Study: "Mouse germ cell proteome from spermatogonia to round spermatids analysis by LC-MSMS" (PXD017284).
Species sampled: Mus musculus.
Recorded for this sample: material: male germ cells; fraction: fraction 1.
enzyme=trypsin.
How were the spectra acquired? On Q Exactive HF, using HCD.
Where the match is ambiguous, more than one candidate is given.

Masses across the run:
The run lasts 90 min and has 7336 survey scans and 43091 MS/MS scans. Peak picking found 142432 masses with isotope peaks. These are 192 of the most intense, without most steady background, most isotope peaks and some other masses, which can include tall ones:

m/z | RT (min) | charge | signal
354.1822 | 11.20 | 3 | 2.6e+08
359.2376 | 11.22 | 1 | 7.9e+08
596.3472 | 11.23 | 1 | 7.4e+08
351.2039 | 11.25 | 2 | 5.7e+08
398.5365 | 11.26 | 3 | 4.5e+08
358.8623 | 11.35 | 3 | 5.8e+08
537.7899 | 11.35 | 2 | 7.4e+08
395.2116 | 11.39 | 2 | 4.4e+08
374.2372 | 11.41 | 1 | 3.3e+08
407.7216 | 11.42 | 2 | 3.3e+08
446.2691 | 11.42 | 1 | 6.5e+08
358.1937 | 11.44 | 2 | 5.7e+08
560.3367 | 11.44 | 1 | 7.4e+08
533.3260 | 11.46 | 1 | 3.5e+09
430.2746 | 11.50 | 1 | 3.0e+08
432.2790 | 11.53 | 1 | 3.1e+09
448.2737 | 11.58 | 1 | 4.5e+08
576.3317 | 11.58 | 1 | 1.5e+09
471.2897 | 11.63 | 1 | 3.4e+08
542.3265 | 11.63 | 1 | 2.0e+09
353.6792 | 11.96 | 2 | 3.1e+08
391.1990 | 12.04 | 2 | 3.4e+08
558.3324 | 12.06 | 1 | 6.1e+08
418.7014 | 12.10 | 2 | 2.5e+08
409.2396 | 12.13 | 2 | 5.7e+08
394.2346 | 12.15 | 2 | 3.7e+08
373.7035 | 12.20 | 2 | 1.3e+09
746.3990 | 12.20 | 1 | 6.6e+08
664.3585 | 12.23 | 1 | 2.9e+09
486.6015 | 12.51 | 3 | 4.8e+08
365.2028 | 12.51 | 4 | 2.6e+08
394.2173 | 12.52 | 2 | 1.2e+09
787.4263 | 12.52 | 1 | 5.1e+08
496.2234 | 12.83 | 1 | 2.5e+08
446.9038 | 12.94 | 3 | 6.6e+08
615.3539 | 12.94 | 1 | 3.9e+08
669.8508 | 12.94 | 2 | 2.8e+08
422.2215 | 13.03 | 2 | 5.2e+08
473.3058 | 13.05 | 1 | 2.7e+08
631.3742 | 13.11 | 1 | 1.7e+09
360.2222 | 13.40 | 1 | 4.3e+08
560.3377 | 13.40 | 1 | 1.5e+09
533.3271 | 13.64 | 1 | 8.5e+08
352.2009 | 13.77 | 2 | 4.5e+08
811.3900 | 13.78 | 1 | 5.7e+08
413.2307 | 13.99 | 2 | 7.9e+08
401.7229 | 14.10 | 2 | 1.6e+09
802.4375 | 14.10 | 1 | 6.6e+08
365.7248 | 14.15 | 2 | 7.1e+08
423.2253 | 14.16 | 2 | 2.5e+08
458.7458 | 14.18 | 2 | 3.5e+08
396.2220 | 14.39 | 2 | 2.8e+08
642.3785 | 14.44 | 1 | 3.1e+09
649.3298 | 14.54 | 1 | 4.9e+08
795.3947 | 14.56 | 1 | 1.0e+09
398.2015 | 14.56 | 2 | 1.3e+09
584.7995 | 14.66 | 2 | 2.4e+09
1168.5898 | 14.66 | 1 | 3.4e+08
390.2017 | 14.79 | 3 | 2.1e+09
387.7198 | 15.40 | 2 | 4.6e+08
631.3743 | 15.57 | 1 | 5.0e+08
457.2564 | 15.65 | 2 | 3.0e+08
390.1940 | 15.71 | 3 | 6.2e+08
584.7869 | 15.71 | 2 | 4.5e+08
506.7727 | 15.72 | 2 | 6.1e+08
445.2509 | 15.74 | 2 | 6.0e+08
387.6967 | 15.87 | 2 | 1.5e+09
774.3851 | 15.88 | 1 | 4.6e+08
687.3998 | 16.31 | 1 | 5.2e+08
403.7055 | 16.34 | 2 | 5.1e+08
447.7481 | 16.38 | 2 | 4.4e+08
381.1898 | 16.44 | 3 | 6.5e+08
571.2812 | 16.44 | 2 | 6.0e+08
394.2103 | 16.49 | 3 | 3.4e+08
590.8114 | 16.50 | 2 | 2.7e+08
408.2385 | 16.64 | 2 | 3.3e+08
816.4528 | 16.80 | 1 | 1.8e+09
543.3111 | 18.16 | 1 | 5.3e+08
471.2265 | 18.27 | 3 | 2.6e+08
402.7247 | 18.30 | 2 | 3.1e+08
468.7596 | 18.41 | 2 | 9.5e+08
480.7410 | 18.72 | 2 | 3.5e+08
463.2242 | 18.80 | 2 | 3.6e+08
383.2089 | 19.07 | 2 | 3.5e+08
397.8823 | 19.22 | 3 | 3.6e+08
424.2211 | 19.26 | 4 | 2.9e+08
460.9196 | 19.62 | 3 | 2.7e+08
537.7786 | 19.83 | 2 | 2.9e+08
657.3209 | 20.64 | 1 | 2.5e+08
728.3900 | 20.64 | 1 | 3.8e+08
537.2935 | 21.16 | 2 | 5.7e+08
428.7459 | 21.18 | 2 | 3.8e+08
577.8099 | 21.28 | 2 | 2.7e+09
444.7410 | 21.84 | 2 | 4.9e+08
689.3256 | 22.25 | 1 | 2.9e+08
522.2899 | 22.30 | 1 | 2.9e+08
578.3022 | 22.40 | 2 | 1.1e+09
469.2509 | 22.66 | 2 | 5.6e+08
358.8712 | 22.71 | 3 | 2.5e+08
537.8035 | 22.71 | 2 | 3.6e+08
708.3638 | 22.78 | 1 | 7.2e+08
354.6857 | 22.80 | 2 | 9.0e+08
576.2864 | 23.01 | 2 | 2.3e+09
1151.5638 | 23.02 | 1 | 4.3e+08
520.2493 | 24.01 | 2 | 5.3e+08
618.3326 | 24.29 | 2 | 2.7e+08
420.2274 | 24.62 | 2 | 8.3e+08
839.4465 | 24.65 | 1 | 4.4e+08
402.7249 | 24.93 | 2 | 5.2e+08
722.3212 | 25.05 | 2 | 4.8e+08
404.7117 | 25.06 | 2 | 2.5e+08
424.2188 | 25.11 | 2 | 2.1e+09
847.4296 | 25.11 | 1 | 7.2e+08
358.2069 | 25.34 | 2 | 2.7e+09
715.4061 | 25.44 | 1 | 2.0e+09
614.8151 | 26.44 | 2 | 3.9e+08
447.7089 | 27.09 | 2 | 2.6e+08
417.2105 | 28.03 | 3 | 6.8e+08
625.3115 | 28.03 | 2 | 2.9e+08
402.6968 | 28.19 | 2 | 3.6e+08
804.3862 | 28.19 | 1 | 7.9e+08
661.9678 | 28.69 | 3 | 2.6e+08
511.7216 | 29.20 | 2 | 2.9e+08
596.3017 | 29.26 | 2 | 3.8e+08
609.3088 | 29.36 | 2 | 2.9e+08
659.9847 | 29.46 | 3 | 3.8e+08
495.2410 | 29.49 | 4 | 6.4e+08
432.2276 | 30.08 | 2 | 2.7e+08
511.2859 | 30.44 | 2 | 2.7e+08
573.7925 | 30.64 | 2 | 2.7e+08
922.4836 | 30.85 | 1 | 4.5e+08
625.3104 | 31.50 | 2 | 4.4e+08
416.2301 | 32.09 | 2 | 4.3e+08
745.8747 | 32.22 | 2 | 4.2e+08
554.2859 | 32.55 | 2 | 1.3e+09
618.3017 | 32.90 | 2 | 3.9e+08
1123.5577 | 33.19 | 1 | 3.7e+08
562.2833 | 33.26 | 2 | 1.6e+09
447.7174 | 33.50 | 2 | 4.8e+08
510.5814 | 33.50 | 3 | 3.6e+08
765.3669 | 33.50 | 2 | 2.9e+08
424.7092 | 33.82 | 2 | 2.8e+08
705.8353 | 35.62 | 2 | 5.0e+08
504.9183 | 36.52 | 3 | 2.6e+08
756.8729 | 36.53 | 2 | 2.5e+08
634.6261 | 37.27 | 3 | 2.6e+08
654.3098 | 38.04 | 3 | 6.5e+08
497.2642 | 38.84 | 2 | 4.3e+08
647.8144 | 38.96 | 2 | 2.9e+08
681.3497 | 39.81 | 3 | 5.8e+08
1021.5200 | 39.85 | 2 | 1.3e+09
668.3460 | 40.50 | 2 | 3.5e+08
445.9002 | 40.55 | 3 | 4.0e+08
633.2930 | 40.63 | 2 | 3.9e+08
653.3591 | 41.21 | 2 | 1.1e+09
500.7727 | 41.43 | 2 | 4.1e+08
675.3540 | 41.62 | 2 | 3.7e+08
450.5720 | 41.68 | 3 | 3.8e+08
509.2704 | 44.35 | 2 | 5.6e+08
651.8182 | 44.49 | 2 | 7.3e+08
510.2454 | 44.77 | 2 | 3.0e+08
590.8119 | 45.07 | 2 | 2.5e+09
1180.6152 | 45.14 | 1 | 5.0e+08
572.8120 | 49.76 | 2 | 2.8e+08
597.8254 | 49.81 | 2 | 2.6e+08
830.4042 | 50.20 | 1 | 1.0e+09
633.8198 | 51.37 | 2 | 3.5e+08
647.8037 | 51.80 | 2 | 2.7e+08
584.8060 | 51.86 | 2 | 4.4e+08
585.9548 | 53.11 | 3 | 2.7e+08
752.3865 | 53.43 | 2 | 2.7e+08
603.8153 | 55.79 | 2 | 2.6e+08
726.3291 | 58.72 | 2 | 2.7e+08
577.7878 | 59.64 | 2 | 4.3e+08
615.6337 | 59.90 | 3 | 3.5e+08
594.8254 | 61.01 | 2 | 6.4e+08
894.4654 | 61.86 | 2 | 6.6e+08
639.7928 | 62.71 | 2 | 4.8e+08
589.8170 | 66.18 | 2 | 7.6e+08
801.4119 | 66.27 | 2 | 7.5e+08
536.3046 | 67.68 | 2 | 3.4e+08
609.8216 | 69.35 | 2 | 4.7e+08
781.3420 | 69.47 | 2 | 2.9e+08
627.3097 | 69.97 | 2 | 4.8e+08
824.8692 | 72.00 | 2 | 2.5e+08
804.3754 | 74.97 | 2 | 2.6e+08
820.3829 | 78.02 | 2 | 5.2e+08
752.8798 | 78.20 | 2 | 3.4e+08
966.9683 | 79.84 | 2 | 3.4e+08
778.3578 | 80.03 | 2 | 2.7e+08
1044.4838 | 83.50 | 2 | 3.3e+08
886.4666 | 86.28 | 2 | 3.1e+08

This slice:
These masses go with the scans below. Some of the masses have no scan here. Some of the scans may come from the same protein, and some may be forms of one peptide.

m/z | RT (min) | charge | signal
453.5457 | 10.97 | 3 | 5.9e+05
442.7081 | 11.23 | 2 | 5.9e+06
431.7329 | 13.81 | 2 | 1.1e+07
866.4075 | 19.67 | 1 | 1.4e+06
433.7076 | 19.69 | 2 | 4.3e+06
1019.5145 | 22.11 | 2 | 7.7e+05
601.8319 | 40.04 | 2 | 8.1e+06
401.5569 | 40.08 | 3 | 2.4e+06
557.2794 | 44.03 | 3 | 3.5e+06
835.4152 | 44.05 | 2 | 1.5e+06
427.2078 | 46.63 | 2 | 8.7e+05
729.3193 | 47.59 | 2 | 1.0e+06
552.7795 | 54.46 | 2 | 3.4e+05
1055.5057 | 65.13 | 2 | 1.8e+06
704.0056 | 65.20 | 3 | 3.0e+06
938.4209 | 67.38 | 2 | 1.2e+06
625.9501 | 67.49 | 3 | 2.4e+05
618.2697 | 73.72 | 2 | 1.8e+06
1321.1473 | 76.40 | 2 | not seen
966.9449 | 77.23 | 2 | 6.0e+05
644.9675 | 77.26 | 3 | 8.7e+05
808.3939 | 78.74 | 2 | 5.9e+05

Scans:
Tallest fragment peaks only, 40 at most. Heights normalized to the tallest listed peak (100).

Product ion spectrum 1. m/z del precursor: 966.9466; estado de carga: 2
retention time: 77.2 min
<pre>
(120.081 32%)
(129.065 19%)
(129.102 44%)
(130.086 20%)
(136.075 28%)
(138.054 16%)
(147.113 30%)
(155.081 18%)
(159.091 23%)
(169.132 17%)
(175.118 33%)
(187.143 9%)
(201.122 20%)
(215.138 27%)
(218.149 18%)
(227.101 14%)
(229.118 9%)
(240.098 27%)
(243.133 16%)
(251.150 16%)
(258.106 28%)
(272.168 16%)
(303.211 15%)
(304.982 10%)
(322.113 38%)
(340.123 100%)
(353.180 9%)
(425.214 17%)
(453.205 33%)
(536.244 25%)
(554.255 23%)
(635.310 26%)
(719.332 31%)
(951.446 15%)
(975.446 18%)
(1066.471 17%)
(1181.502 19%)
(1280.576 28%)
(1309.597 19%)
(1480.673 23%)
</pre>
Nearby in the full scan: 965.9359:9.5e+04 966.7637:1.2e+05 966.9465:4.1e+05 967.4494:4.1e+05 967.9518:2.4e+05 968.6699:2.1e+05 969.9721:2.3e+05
Fragment ions:
120.081: imm F
129.102: y1-H2O
130.086: y1-NH3
147.113: y1
159.091: imm W
187.143: int. LT-CO
201.122: y2-NH3
215.138: int. LT
218.149: y2
251.150: int. HL
322.113: b3-H2O
340.123: b3
425.214: b8-H2O(2+)
453.205: b4
536.244: b5-H2O
554.255: b5
635.310: b6-H2O
719.332: y6
1066.471: y9
1181.502: y10
1280.576: y11
1480.673: y13
What it could be: {"SDHLTVVN[Deamidated]AFEGWEEAK": "near certain"}

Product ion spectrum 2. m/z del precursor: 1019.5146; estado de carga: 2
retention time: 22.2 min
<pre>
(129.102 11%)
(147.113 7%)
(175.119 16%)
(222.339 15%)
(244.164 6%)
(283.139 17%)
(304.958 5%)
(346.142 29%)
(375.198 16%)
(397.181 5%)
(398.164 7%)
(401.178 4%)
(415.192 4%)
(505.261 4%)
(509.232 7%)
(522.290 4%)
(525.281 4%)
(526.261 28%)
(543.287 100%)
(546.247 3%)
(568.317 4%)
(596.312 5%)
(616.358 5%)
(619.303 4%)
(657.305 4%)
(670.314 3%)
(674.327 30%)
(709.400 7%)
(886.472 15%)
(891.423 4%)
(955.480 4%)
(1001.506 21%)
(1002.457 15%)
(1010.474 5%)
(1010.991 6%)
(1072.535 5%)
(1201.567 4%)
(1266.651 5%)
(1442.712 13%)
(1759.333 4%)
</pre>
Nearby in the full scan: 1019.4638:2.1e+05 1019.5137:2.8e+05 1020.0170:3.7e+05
Fragment ions:
175.119: y1
568.317: a5
596.312: b5
709.400: b6
886.472: y7
891.423: y15(2+)
955.480: y16(2+)
1001.506: y8
1010.991: p-NH3(2+)
1072.535: y9
1201.567: y10
1442.712: y12
What it could be: {"KKDSHLQEADLQVEQNR": "near certain"}

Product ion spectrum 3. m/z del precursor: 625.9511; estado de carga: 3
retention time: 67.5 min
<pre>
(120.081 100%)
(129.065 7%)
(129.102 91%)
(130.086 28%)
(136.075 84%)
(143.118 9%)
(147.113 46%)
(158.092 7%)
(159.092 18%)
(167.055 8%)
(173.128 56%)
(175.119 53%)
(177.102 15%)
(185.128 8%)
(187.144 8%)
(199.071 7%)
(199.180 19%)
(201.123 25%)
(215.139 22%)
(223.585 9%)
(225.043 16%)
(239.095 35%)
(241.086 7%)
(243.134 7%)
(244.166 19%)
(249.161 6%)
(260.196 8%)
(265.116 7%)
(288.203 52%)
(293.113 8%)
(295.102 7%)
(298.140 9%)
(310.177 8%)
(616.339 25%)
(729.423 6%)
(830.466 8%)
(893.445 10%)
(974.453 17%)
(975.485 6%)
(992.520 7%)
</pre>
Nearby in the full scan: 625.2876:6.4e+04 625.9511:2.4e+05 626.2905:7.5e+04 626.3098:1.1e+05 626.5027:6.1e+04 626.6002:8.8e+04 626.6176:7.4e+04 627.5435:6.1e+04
Fragment ions:
120.081: imm F
136.075: imm Y
158.092: y1-NH3
175.119: y1
265.116: a2
288.203: y2
293.113: b2
616.339: y5
729.423: y6
830.466: y7
What it could be: {"YEC[Carbamidomethyl]EESFTTLNVDIR": "very likely"}

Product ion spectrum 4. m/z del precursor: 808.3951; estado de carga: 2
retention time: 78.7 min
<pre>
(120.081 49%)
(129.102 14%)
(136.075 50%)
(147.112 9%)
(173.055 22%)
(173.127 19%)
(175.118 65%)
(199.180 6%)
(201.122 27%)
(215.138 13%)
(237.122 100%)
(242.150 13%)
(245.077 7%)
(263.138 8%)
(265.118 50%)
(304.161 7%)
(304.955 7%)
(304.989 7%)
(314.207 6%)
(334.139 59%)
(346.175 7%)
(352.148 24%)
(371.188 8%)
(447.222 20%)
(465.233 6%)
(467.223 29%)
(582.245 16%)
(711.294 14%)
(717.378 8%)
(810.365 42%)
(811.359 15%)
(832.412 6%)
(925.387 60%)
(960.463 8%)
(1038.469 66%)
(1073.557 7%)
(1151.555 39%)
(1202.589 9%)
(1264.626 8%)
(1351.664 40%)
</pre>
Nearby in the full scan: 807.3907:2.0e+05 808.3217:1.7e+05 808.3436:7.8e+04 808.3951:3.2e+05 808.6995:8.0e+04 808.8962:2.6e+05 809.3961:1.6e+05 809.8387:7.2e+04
Fragment ions:
136.075: imm Y
173.127: int. SL-CO
175.118: y1
201.122: int. SL
237.122: a2
245.077: int. ED
265.118: b2
304.161: y2
314.207: int. SLL
334.139: b3-H2O
352.148: b3
447.222: b4-H2O
465.233: b4
467.223: y3
582.245: y4
711.294: y5
810.365: y6
925.387: y7
1038.469: y8
1151.555: y9
1264.626: y10
1351.664: y11
What it could be: {"TYSLLLDVEDYER": "near certain"}

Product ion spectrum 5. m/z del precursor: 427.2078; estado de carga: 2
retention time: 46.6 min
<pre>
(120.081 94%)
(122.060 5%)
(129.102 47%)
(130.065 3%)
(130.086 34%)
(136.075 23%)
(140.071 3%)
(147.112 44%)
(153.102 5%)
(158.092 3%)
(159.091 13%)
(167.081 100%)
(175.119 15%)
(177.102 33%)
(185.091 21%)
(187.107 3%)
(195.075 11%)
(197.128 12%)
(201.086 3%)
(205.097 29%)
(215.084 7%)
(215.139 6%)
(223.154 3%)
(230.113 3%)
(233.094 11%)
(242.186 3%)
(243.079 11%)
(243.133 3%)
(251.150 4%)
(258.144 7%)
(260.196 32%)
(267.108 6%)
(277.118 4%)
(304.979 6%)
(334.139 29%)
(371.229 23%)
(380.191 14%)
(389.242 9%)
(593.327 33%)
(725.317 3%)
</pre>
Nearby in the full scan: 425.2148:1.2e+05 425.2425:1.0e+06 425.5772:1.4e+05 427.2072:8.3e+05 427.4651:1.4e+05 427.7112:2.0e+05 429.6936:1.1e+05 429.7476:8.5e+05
Fragment ions:
120.081: imm F
129.102: y1-H2O
130.086: y1-NH3
147.112: y1
177.102: int. GF-CO
205.097: int. GF
215.139: int. EL-CO
233.094: a2
242.186: y2-H2O
243.079: b2-H2O
243.133: int. EL
260.196: y2
277.118: int. FE
334.139: int. GFE
371.229: y3-H2O
389.242: y3
593.327: y5
What it could be: {"EMGFELK": "near certain"}

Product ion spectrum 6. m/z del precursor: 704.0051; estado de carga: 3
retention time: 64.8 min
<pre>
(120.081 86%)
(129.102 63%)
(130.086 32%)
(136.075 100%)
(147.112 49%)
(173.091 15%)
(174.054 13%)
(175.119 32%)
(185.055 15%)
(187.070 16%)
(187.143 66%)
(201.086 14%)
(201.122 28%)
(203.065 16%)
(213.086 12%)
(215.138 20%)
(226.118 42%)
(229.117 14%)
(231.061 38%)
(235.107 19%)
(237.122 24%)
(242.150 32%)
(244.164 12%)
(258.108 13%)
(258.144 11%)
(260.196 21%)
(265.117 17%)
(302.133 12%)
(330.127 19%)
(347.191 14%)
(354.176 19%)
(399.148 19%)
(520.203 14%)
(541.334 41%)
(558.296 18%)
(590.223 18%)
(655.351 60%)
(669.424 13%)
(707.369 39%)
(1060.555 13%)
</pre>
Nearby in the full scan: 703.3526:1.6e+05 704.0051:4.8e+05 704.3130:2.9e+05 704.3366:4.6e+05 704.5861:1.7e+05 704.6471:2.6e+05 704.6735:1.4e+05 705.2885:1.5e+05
Fragment ions:
120.081: imm F
129.102: y1-H2O
130.086: y1-NH3
136.075: imm Y
147.112: y1
201.122: int. LS
203.065: a2
226.118: int. PQ
231.061: b2
302.133: a3
330.127: b3
354.176: int. PQQ
520.203: int. QFED
541.334: y5
669.424: y6
707.369: y12(2+)
1060.555: y9
What it could be: {"DDVFGYPQQFEDKPPLSK": "very likely"}

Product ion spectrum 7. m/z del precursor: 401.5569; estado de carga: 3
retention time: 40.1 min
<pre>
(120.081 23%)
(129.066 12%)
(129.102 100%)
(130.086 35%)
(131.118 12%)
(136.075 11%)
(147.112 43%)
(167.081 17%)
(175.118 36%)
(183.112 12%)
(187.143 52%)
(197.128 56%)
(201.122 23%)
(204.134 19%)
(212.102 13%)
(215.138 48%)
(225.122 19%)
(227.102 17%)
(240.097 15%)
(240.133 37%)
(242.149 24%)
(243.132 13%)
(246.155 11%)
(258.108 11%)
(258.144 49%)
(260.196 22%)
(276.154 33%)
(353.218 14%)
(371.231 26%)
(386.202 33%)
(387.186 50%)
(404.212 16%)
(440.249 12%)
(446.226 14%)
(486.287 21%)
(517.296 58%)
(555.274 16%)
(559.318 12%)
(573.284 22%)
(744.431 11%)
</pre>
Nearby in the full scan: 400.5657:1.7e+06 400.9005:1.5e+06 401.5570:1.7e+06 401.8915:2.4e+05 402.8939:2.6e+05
Fragment ions:
129.102: y1-H2O
130.086: y1-NH3
147.112: y1
183.112: int. SL-H2O
201.122: int. SL
215.138: int. EL-CO
225.122: int. EL-H2O
240.097: int. QE-H2O
240.133: b2-H2O
242.149: int. LQ
243.132: int. EL
258.108: int. QE
258.144: b2
276.154: y2
353.218: b3-H2O
371.231: b3
386.202: y3-H2O
387.186: y3-NH3
404.212: y3
517.296: y4
555.274: b5-H2O
573.284: b5
What it could be: {"KELDSLLQEK": "near certain"}

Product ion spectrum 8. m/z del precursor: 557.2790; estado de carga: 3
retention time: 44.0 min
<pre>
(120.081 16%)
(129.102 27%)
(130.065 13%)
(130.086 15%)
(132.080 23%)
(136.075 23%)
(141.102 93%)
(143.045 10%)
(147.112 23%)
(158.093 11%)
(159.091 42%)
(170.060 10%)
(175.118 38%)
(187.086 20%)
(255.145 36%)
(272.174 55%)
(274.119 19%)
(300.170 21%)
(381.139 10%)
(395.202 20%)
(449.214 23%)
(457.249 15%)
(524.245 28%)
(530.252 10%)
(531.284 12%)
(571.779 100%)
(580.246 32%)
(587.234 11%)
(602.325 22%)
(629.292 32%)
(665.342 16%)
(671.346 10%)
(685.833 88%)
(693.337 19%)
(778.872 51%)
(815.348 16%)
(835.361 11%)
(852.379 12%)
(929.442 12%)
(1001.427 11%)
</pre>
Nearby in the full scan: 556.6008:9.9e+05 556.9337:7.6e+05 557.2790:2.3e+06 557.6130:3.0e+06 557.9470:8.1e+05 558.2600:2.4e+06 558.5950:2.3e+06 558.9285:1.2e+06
Fragment ions:
158.093: y1-NH3
159.091: imm W
175.118: y1
255.145: y2-NH3
272.174: y2
300.170: b2
457.249: y4
571.779: y10(2+)
629.292: y11(2+)
671.346: y6
685.833: y12(2+)
778.872: y13(2+)
What it could be: {"IWLN[Deamidated]GREEDVGQPR": "near certain"}

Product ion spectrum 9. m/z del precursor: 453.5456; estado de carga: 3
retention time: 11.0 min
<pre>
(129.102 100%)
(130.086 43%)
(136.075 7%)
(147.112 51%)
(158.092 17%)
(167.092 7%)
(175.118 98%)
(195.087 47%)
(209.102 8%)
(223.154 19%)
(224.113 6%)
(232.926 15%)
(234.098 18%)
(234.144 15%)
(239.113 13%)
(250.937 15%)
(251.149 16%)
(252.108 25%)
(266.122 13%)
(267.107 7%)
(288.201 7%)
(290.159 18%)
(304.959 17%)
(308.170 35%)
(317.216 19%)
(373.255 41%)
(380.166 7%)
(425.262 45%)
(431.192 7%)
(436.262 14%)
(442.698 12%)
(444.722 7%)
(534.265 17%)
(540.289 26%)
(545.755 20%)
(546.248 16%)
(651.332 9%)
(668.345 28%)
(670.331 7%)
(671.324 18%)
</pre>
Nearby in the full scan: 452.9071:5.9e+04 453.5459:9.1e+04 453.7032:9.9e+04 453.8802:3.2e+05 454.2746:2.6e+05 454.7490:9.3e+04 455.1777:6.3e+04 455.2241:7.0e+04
Fragment ions:
158.092: y1-NH3
175.118: y1
224.113: a3
234.098: b3-H2O
252.108: b3
288.201: y2
380.166: b4
425.262: y3
540.289: y4
545.755: y9-NH3(2+)
668.345: y5
What it could be: {"GGHQSSHQDHLR": "near certain"}

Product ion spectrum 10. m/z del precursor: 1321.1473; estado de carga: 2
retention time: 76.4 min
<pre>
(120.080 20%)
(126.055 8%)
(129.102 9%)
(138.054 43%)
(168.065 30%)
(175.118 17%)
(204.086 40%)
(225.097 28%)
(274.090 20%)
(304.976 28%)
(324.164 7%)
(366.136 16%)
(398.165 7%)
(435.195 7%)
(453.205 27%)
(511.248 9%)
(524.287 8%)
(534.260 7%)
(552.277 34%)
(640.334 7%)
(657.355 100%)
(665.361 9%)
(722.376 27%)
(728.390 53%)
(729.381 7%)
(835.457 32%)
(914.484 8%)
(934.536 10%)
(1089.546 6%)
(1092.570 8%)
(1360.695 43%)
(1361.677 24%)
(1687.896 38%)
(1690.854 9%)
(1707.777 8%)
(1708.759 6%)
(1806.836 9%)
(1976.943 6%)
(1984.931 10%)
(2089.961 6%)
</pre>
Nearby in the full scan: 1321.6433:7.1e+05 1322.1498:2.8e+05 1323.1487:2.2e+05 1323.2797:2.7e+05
Fragment ions:
120.080: imm F
129.102: y1-H2O
225.097: b2
324.164: b3
398.165: int. PGEN
435.195: b4-H2O
453.205: b4
511.248: int. PGENL
534.260: b5-H2O
552.277: b5
640.334: y6-NH3
657.355: y6
665.361: b6
722.376: b7
728.390: y7
835.457: b8
934.536: b9
1089.546: y10
1707.777: y16
1806.836: y17
1976.943: y19
1984.931: b19
What it could be: {"HSVEVLGIVSDDAETDFVAPGENLK": "very likely"}

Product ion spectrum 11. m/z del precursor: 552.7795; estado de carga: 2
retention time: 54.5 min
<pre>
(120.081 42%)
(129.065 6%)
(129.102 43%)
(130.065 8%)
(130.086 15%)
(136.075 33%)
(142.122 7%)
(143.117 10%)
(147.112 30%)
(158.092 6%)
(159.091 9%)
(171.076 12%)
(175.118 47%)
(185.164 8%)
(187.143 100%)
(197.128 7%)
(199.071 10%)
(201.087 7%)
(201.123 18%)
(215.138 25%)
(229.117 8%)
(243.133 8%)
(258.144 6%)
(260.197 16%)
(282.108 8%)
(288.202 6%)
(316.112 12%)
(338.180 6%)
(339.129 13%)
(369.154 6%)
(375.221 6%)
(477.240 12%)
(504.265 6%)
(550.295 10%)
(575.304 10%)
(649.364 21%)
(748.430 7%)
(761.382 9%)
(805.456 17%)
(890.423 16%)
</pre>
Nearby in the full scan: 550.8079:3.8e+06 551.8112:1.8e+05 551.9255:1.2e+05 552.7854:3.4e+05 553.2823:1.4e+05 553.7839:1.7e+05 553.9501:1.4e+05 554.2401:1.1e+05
Fragment ions:
129.102: y1-H2O
130.086: y1-NH3
147.112: y1
159.091: imm W
187.143: a2
197.128: b2-H2O
215.138: b2
260.197: y2
316.112: int. AED
375.221: y3
504.265: y4
575.304: y5
761.382: y6
890.423: y7
What it could be: {"TIEWAEDIK": "near certain"}

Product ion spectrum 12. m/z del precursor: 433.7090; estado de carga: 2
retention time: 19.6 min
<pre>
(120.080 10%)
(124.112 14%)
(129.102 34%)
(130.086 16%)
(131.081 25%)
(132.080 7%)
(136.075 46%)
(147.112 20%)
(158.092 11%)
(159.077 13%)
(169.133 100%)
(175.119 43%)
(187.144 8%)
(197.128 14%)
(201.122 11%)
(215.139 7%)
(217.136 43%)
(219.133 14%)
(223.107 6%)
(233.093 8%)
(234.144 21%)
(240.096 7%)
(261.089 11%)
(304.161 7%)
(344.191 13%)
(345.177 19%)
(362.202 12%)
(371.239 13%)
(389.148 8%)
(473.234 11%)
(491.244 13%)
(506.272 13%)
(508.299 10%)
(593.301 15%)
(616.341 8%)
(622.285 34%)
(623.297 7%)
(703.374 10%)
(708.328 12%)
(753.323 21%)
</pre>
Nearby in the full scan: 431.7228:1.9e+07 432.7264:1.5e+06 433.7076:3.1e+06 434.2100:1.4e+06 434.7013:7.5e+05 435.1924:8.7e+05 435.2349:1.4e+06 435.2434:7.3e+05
Fragment ions:
129.102: y1-H2O
130.086: y1-NH3
147.112: y1
217.136: a2
234.144: y2
344.191: y3-H2O
345.177: y3-NH3
362.202: y3
389.148: int. MEQ
473.234: y4-H2O
491.244: y4
622.285: y5
753.323: y6
What it could be: {"LMMEQSK": "near certain"}

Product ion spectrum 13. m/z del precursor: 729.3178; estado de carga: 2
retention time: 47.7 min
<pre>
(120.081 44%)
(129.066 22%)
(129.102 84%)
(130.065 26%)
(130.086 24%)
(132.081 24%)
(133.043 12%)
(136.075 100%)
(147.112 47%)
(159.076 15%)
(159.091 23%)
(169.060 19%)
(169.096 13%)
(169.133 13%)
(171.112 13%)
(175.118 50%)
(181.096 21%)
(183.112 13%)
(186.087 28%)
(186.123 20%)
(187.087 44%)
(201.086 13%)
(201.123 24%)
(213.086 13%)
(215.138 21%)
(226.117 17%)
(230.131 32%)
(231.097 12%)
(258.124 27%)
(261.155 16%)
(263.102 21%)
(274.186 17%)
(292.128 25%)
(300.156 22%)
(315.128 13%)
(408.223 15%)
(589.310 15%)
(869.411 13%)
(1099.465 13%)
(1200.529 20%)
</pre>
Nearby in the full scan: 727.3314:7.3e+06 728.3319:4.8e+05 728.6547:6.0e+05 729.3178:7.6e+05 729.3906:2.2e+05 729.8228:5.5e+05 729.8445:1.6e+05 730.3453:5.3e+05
Fragment ions:
120.081: imm F
129.102: y1-H2O
130.086: y1-NH3
147.112: y1
159.091: imm W
230.131: a2
258.124: b2
261.155: y2
408.223: y3
1099.465: y10
1200.529: y11
What it could be: {"AWTGGTESEMFNK": "very likely"}

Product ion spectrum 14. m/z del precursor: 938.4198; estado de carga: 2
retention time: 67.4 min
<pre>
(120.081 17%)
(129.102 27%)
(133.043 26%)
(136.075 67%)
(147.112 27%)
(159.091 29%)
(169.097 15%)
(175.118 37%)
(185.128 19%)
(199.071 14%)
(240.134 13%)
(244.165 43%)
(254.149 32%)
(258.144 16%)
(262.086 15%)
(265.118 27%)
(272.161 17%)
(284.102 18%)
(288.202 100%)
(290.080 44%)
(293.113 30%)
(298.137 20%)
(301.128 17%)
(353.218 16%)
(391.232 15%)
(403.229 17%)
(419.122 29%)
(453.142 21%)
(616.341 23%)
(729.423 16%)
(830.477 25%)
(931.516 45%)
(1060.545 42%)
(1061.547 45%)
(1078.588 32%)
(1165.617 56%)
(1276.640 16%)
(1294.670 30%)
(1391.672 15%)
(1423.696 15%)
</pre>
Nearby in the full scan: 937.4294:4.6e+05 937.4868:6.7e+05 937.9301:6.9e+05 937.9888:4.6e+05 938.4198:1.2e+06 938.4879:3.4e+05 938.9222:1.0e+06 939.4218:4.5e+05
Same neutral mass as scan 3, at another charge and at about the same time. Shared peaks include that scan's b2, y1, y2, y5, y6 and y7.
Fragment ions:
120.081: imm F
133.043: imm C(cam)
136.075: imm Y
175.118: y1
262.086: int. EC[Carbamidomethyl]-CO
265.118: a2
288.202: y2
290.080: int. EC[Carbamidomethyl]
293.113: b2
403.229: y3
419.122: int. EC[Carbamidomethyl]E
453.142: b3
616.341: y5
729.423: y6
830.477: y7
931.516: y8
1078.588: y9
1165.617: y10
1276.640: y11-H2O
1294.670: y11
1423.696: y12
What it could be: {"YEC[Carbamidomethyl]EESFTTLNVDIR": "near certain"}

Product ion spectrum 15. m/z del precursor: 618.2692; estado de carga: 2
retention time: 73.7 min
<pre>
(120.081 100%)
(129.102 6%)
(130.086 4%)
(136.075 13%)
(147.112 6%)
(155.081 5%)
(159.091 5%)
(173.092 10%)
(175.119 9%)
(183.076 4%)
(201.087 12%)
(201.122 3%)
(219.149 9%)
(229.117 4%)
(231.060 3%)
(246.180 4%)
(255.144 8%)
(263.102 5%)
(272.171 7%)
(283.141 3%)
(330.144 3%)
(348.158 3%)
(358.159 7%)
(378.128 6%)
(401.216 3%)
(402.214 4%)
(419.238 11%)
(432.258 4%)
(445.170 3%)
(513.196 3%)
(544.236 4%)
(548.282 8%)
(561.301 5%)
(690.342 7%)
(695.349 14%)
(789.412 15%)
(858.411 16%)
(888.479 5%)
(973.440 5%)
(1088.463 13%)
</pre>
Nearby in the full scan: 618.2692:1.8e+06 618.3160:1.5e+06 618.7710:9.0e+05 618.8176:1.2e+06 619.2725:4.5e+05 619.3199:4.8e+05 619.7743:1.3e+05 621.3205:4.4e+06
Fragment ions:
120.081: imm F
136.075: imm Y
175.119: y1
231.060: int. N[Deamidated]D
255.144: y2-NH3
263.102: b2
272.171: y2
378.128: b3
402.214: y3-NH3
419.238: y3
548.282: y4
695.349: y5
858.411: y6
973.440: y7
1088.463: y8
What it could be: {"FN[Deamidated]DYFEFPR": "near certain"}

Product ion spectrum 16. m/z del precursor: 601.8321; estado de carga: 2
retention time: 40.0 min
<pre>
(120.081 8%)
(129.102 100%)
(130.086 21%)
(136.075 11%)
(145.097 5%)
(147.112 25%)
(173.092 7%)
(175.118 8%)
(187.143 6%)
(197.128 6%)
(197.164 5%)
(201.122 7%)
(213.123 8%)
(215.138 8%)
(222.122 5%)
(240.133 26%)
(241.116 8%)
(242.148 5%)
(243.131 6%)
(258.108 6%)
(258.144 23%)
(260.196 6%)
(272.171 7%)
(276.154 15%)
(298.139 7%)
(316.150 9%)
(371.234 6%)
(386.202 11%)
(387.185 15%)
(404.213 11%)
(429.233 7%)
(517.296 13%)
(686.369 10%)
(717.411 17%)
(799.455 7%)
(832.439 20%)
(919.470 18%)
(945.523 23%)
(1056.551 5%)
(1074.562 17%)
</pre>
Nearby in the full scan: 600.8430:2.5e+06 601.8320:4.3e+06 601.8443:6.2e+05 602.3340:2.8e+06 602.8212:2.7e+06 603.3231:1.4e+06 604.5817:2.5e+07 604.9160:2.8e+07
The same neutral mass as scan 7, at another charge and at about the same time. Shared peaks include that scan's b2, y1, y2, y3 and y4.
Fragment ions:
129.102: y1-H2O
130.086: y1-NH3
147.112: y1
201.122: int. SL
215.138: int. EL-CO
240.133: b2-H2O
241.116: b2-NH3
242.148: int. LQ
243.131: int. EL
258.108: int. QE
258.144: b2
276.154: y2
298.139: int. LDS-H2O
316.150: int. LDS
386.202: y3-H2O
387.185: y3-NH3
404.213: y3
429.233: int. LDSL
517.296: y4
686.369: b6
717.411: y6
799.455: b7
832.439: y7
945.523: y8
1056.551: b9
1074.562: y9
What it could be: {"KELDSLLQEK": "near certain"}

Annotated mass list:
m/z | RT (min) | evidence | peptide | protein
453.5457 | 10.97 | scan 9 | GGHQSSHQDHLR | Patl1
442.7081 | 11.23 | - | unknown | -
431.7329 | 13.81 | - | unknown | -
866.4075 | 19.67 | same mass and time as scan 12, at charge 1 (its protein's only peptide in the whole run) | LMMEQSK | Akap8l (rests on one peptide)
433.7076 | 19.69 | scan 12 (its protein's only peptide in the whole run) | LMMEQSK | Akap8l (rests on one peptide)
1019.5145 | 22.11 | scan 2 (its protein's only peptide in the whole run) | KKDSHLQEADLQVEQNR | Arhgap10 (rests on one peptide)
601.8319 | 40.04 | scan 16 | KELDSLLQEK | Dhx36
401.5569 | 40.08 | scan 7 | KELDSLLQEK | Dhx36
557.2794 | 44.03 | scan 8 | IWLN[Deamidated]GREEDVGQPR | Mvd
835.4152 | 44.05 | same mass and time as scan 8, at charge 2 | IWLN[Deamidated]GREEDVGQPR | Mvd
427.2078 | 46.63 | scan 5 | EMGFELK | Ubap1
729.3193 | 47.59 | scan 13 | AWTGGTESEMFNK | Polg
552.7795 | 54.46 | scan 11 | TIEWAEDIK | Ubap1
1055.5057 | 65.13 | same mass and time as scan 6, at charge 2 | DDVFGYPQQFEDKPPLSK | Usp9x
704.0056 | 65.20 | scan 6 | DDVFGYPQQFEDKPPLSK | Usp9x
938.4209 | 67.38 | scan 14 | YEC[Carbamidomethyl]EESFTTLNVDIR | Usp9x (or a close relative)
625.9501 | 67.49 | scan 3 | YEC[Carbamidomethyl]EESFTTLNVDIR | Usp9x (or a close relative)
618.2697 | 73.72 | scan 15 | FN[Deamidated]DYFEFPR | Usp9x (or a close relative)
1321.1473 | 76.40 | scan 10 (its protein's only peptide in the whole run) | HSVEVLGIVSDDAETDFVAPGENLK | Gspt2 (rests on one peptide)
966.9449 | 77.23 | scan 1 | SDHLTVVN[Deamidated]AFEGWEEAK | Dhx36
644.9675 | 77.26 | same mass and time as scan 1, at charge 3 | SDHLTVVN[Deamidated]AFEGWEEAK | Dhx36
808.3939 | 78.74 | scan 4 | TYSLLLDVEDYER | Patl1

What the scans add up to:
- Scans 1, 7 and 16: 2 peptides of ATP-dependent DNA/RNA helicase DHX36 (Dhx36, Q8VHK9). These scans cover residues 747-763 and 944-953 of its 1001 residues.
- Scans 3, 6, 14 and 15: 3 peptides of Ubiquitin carboxyl-terminal hydrolase 9X (Usp9x, P70398). These scans cover residues 1615-1632, 1731-1745 and 1812-1820 of its 2559 residues. 2 of the peptides could also come from a close relative.
- Scans 4 and 9: 2 peptides of Protein PAT1 homolog 1 (Patl1, Q3TC46). These scans cover residues 386-397 and 529-541 of its 770 residues.
- Scans 5 and 11: 2 peptides of Ubiquitin-associated protein 1 (Ubap1, Q8BH48). These scans cover residues 62-70 and 469-475 of its 502 residues.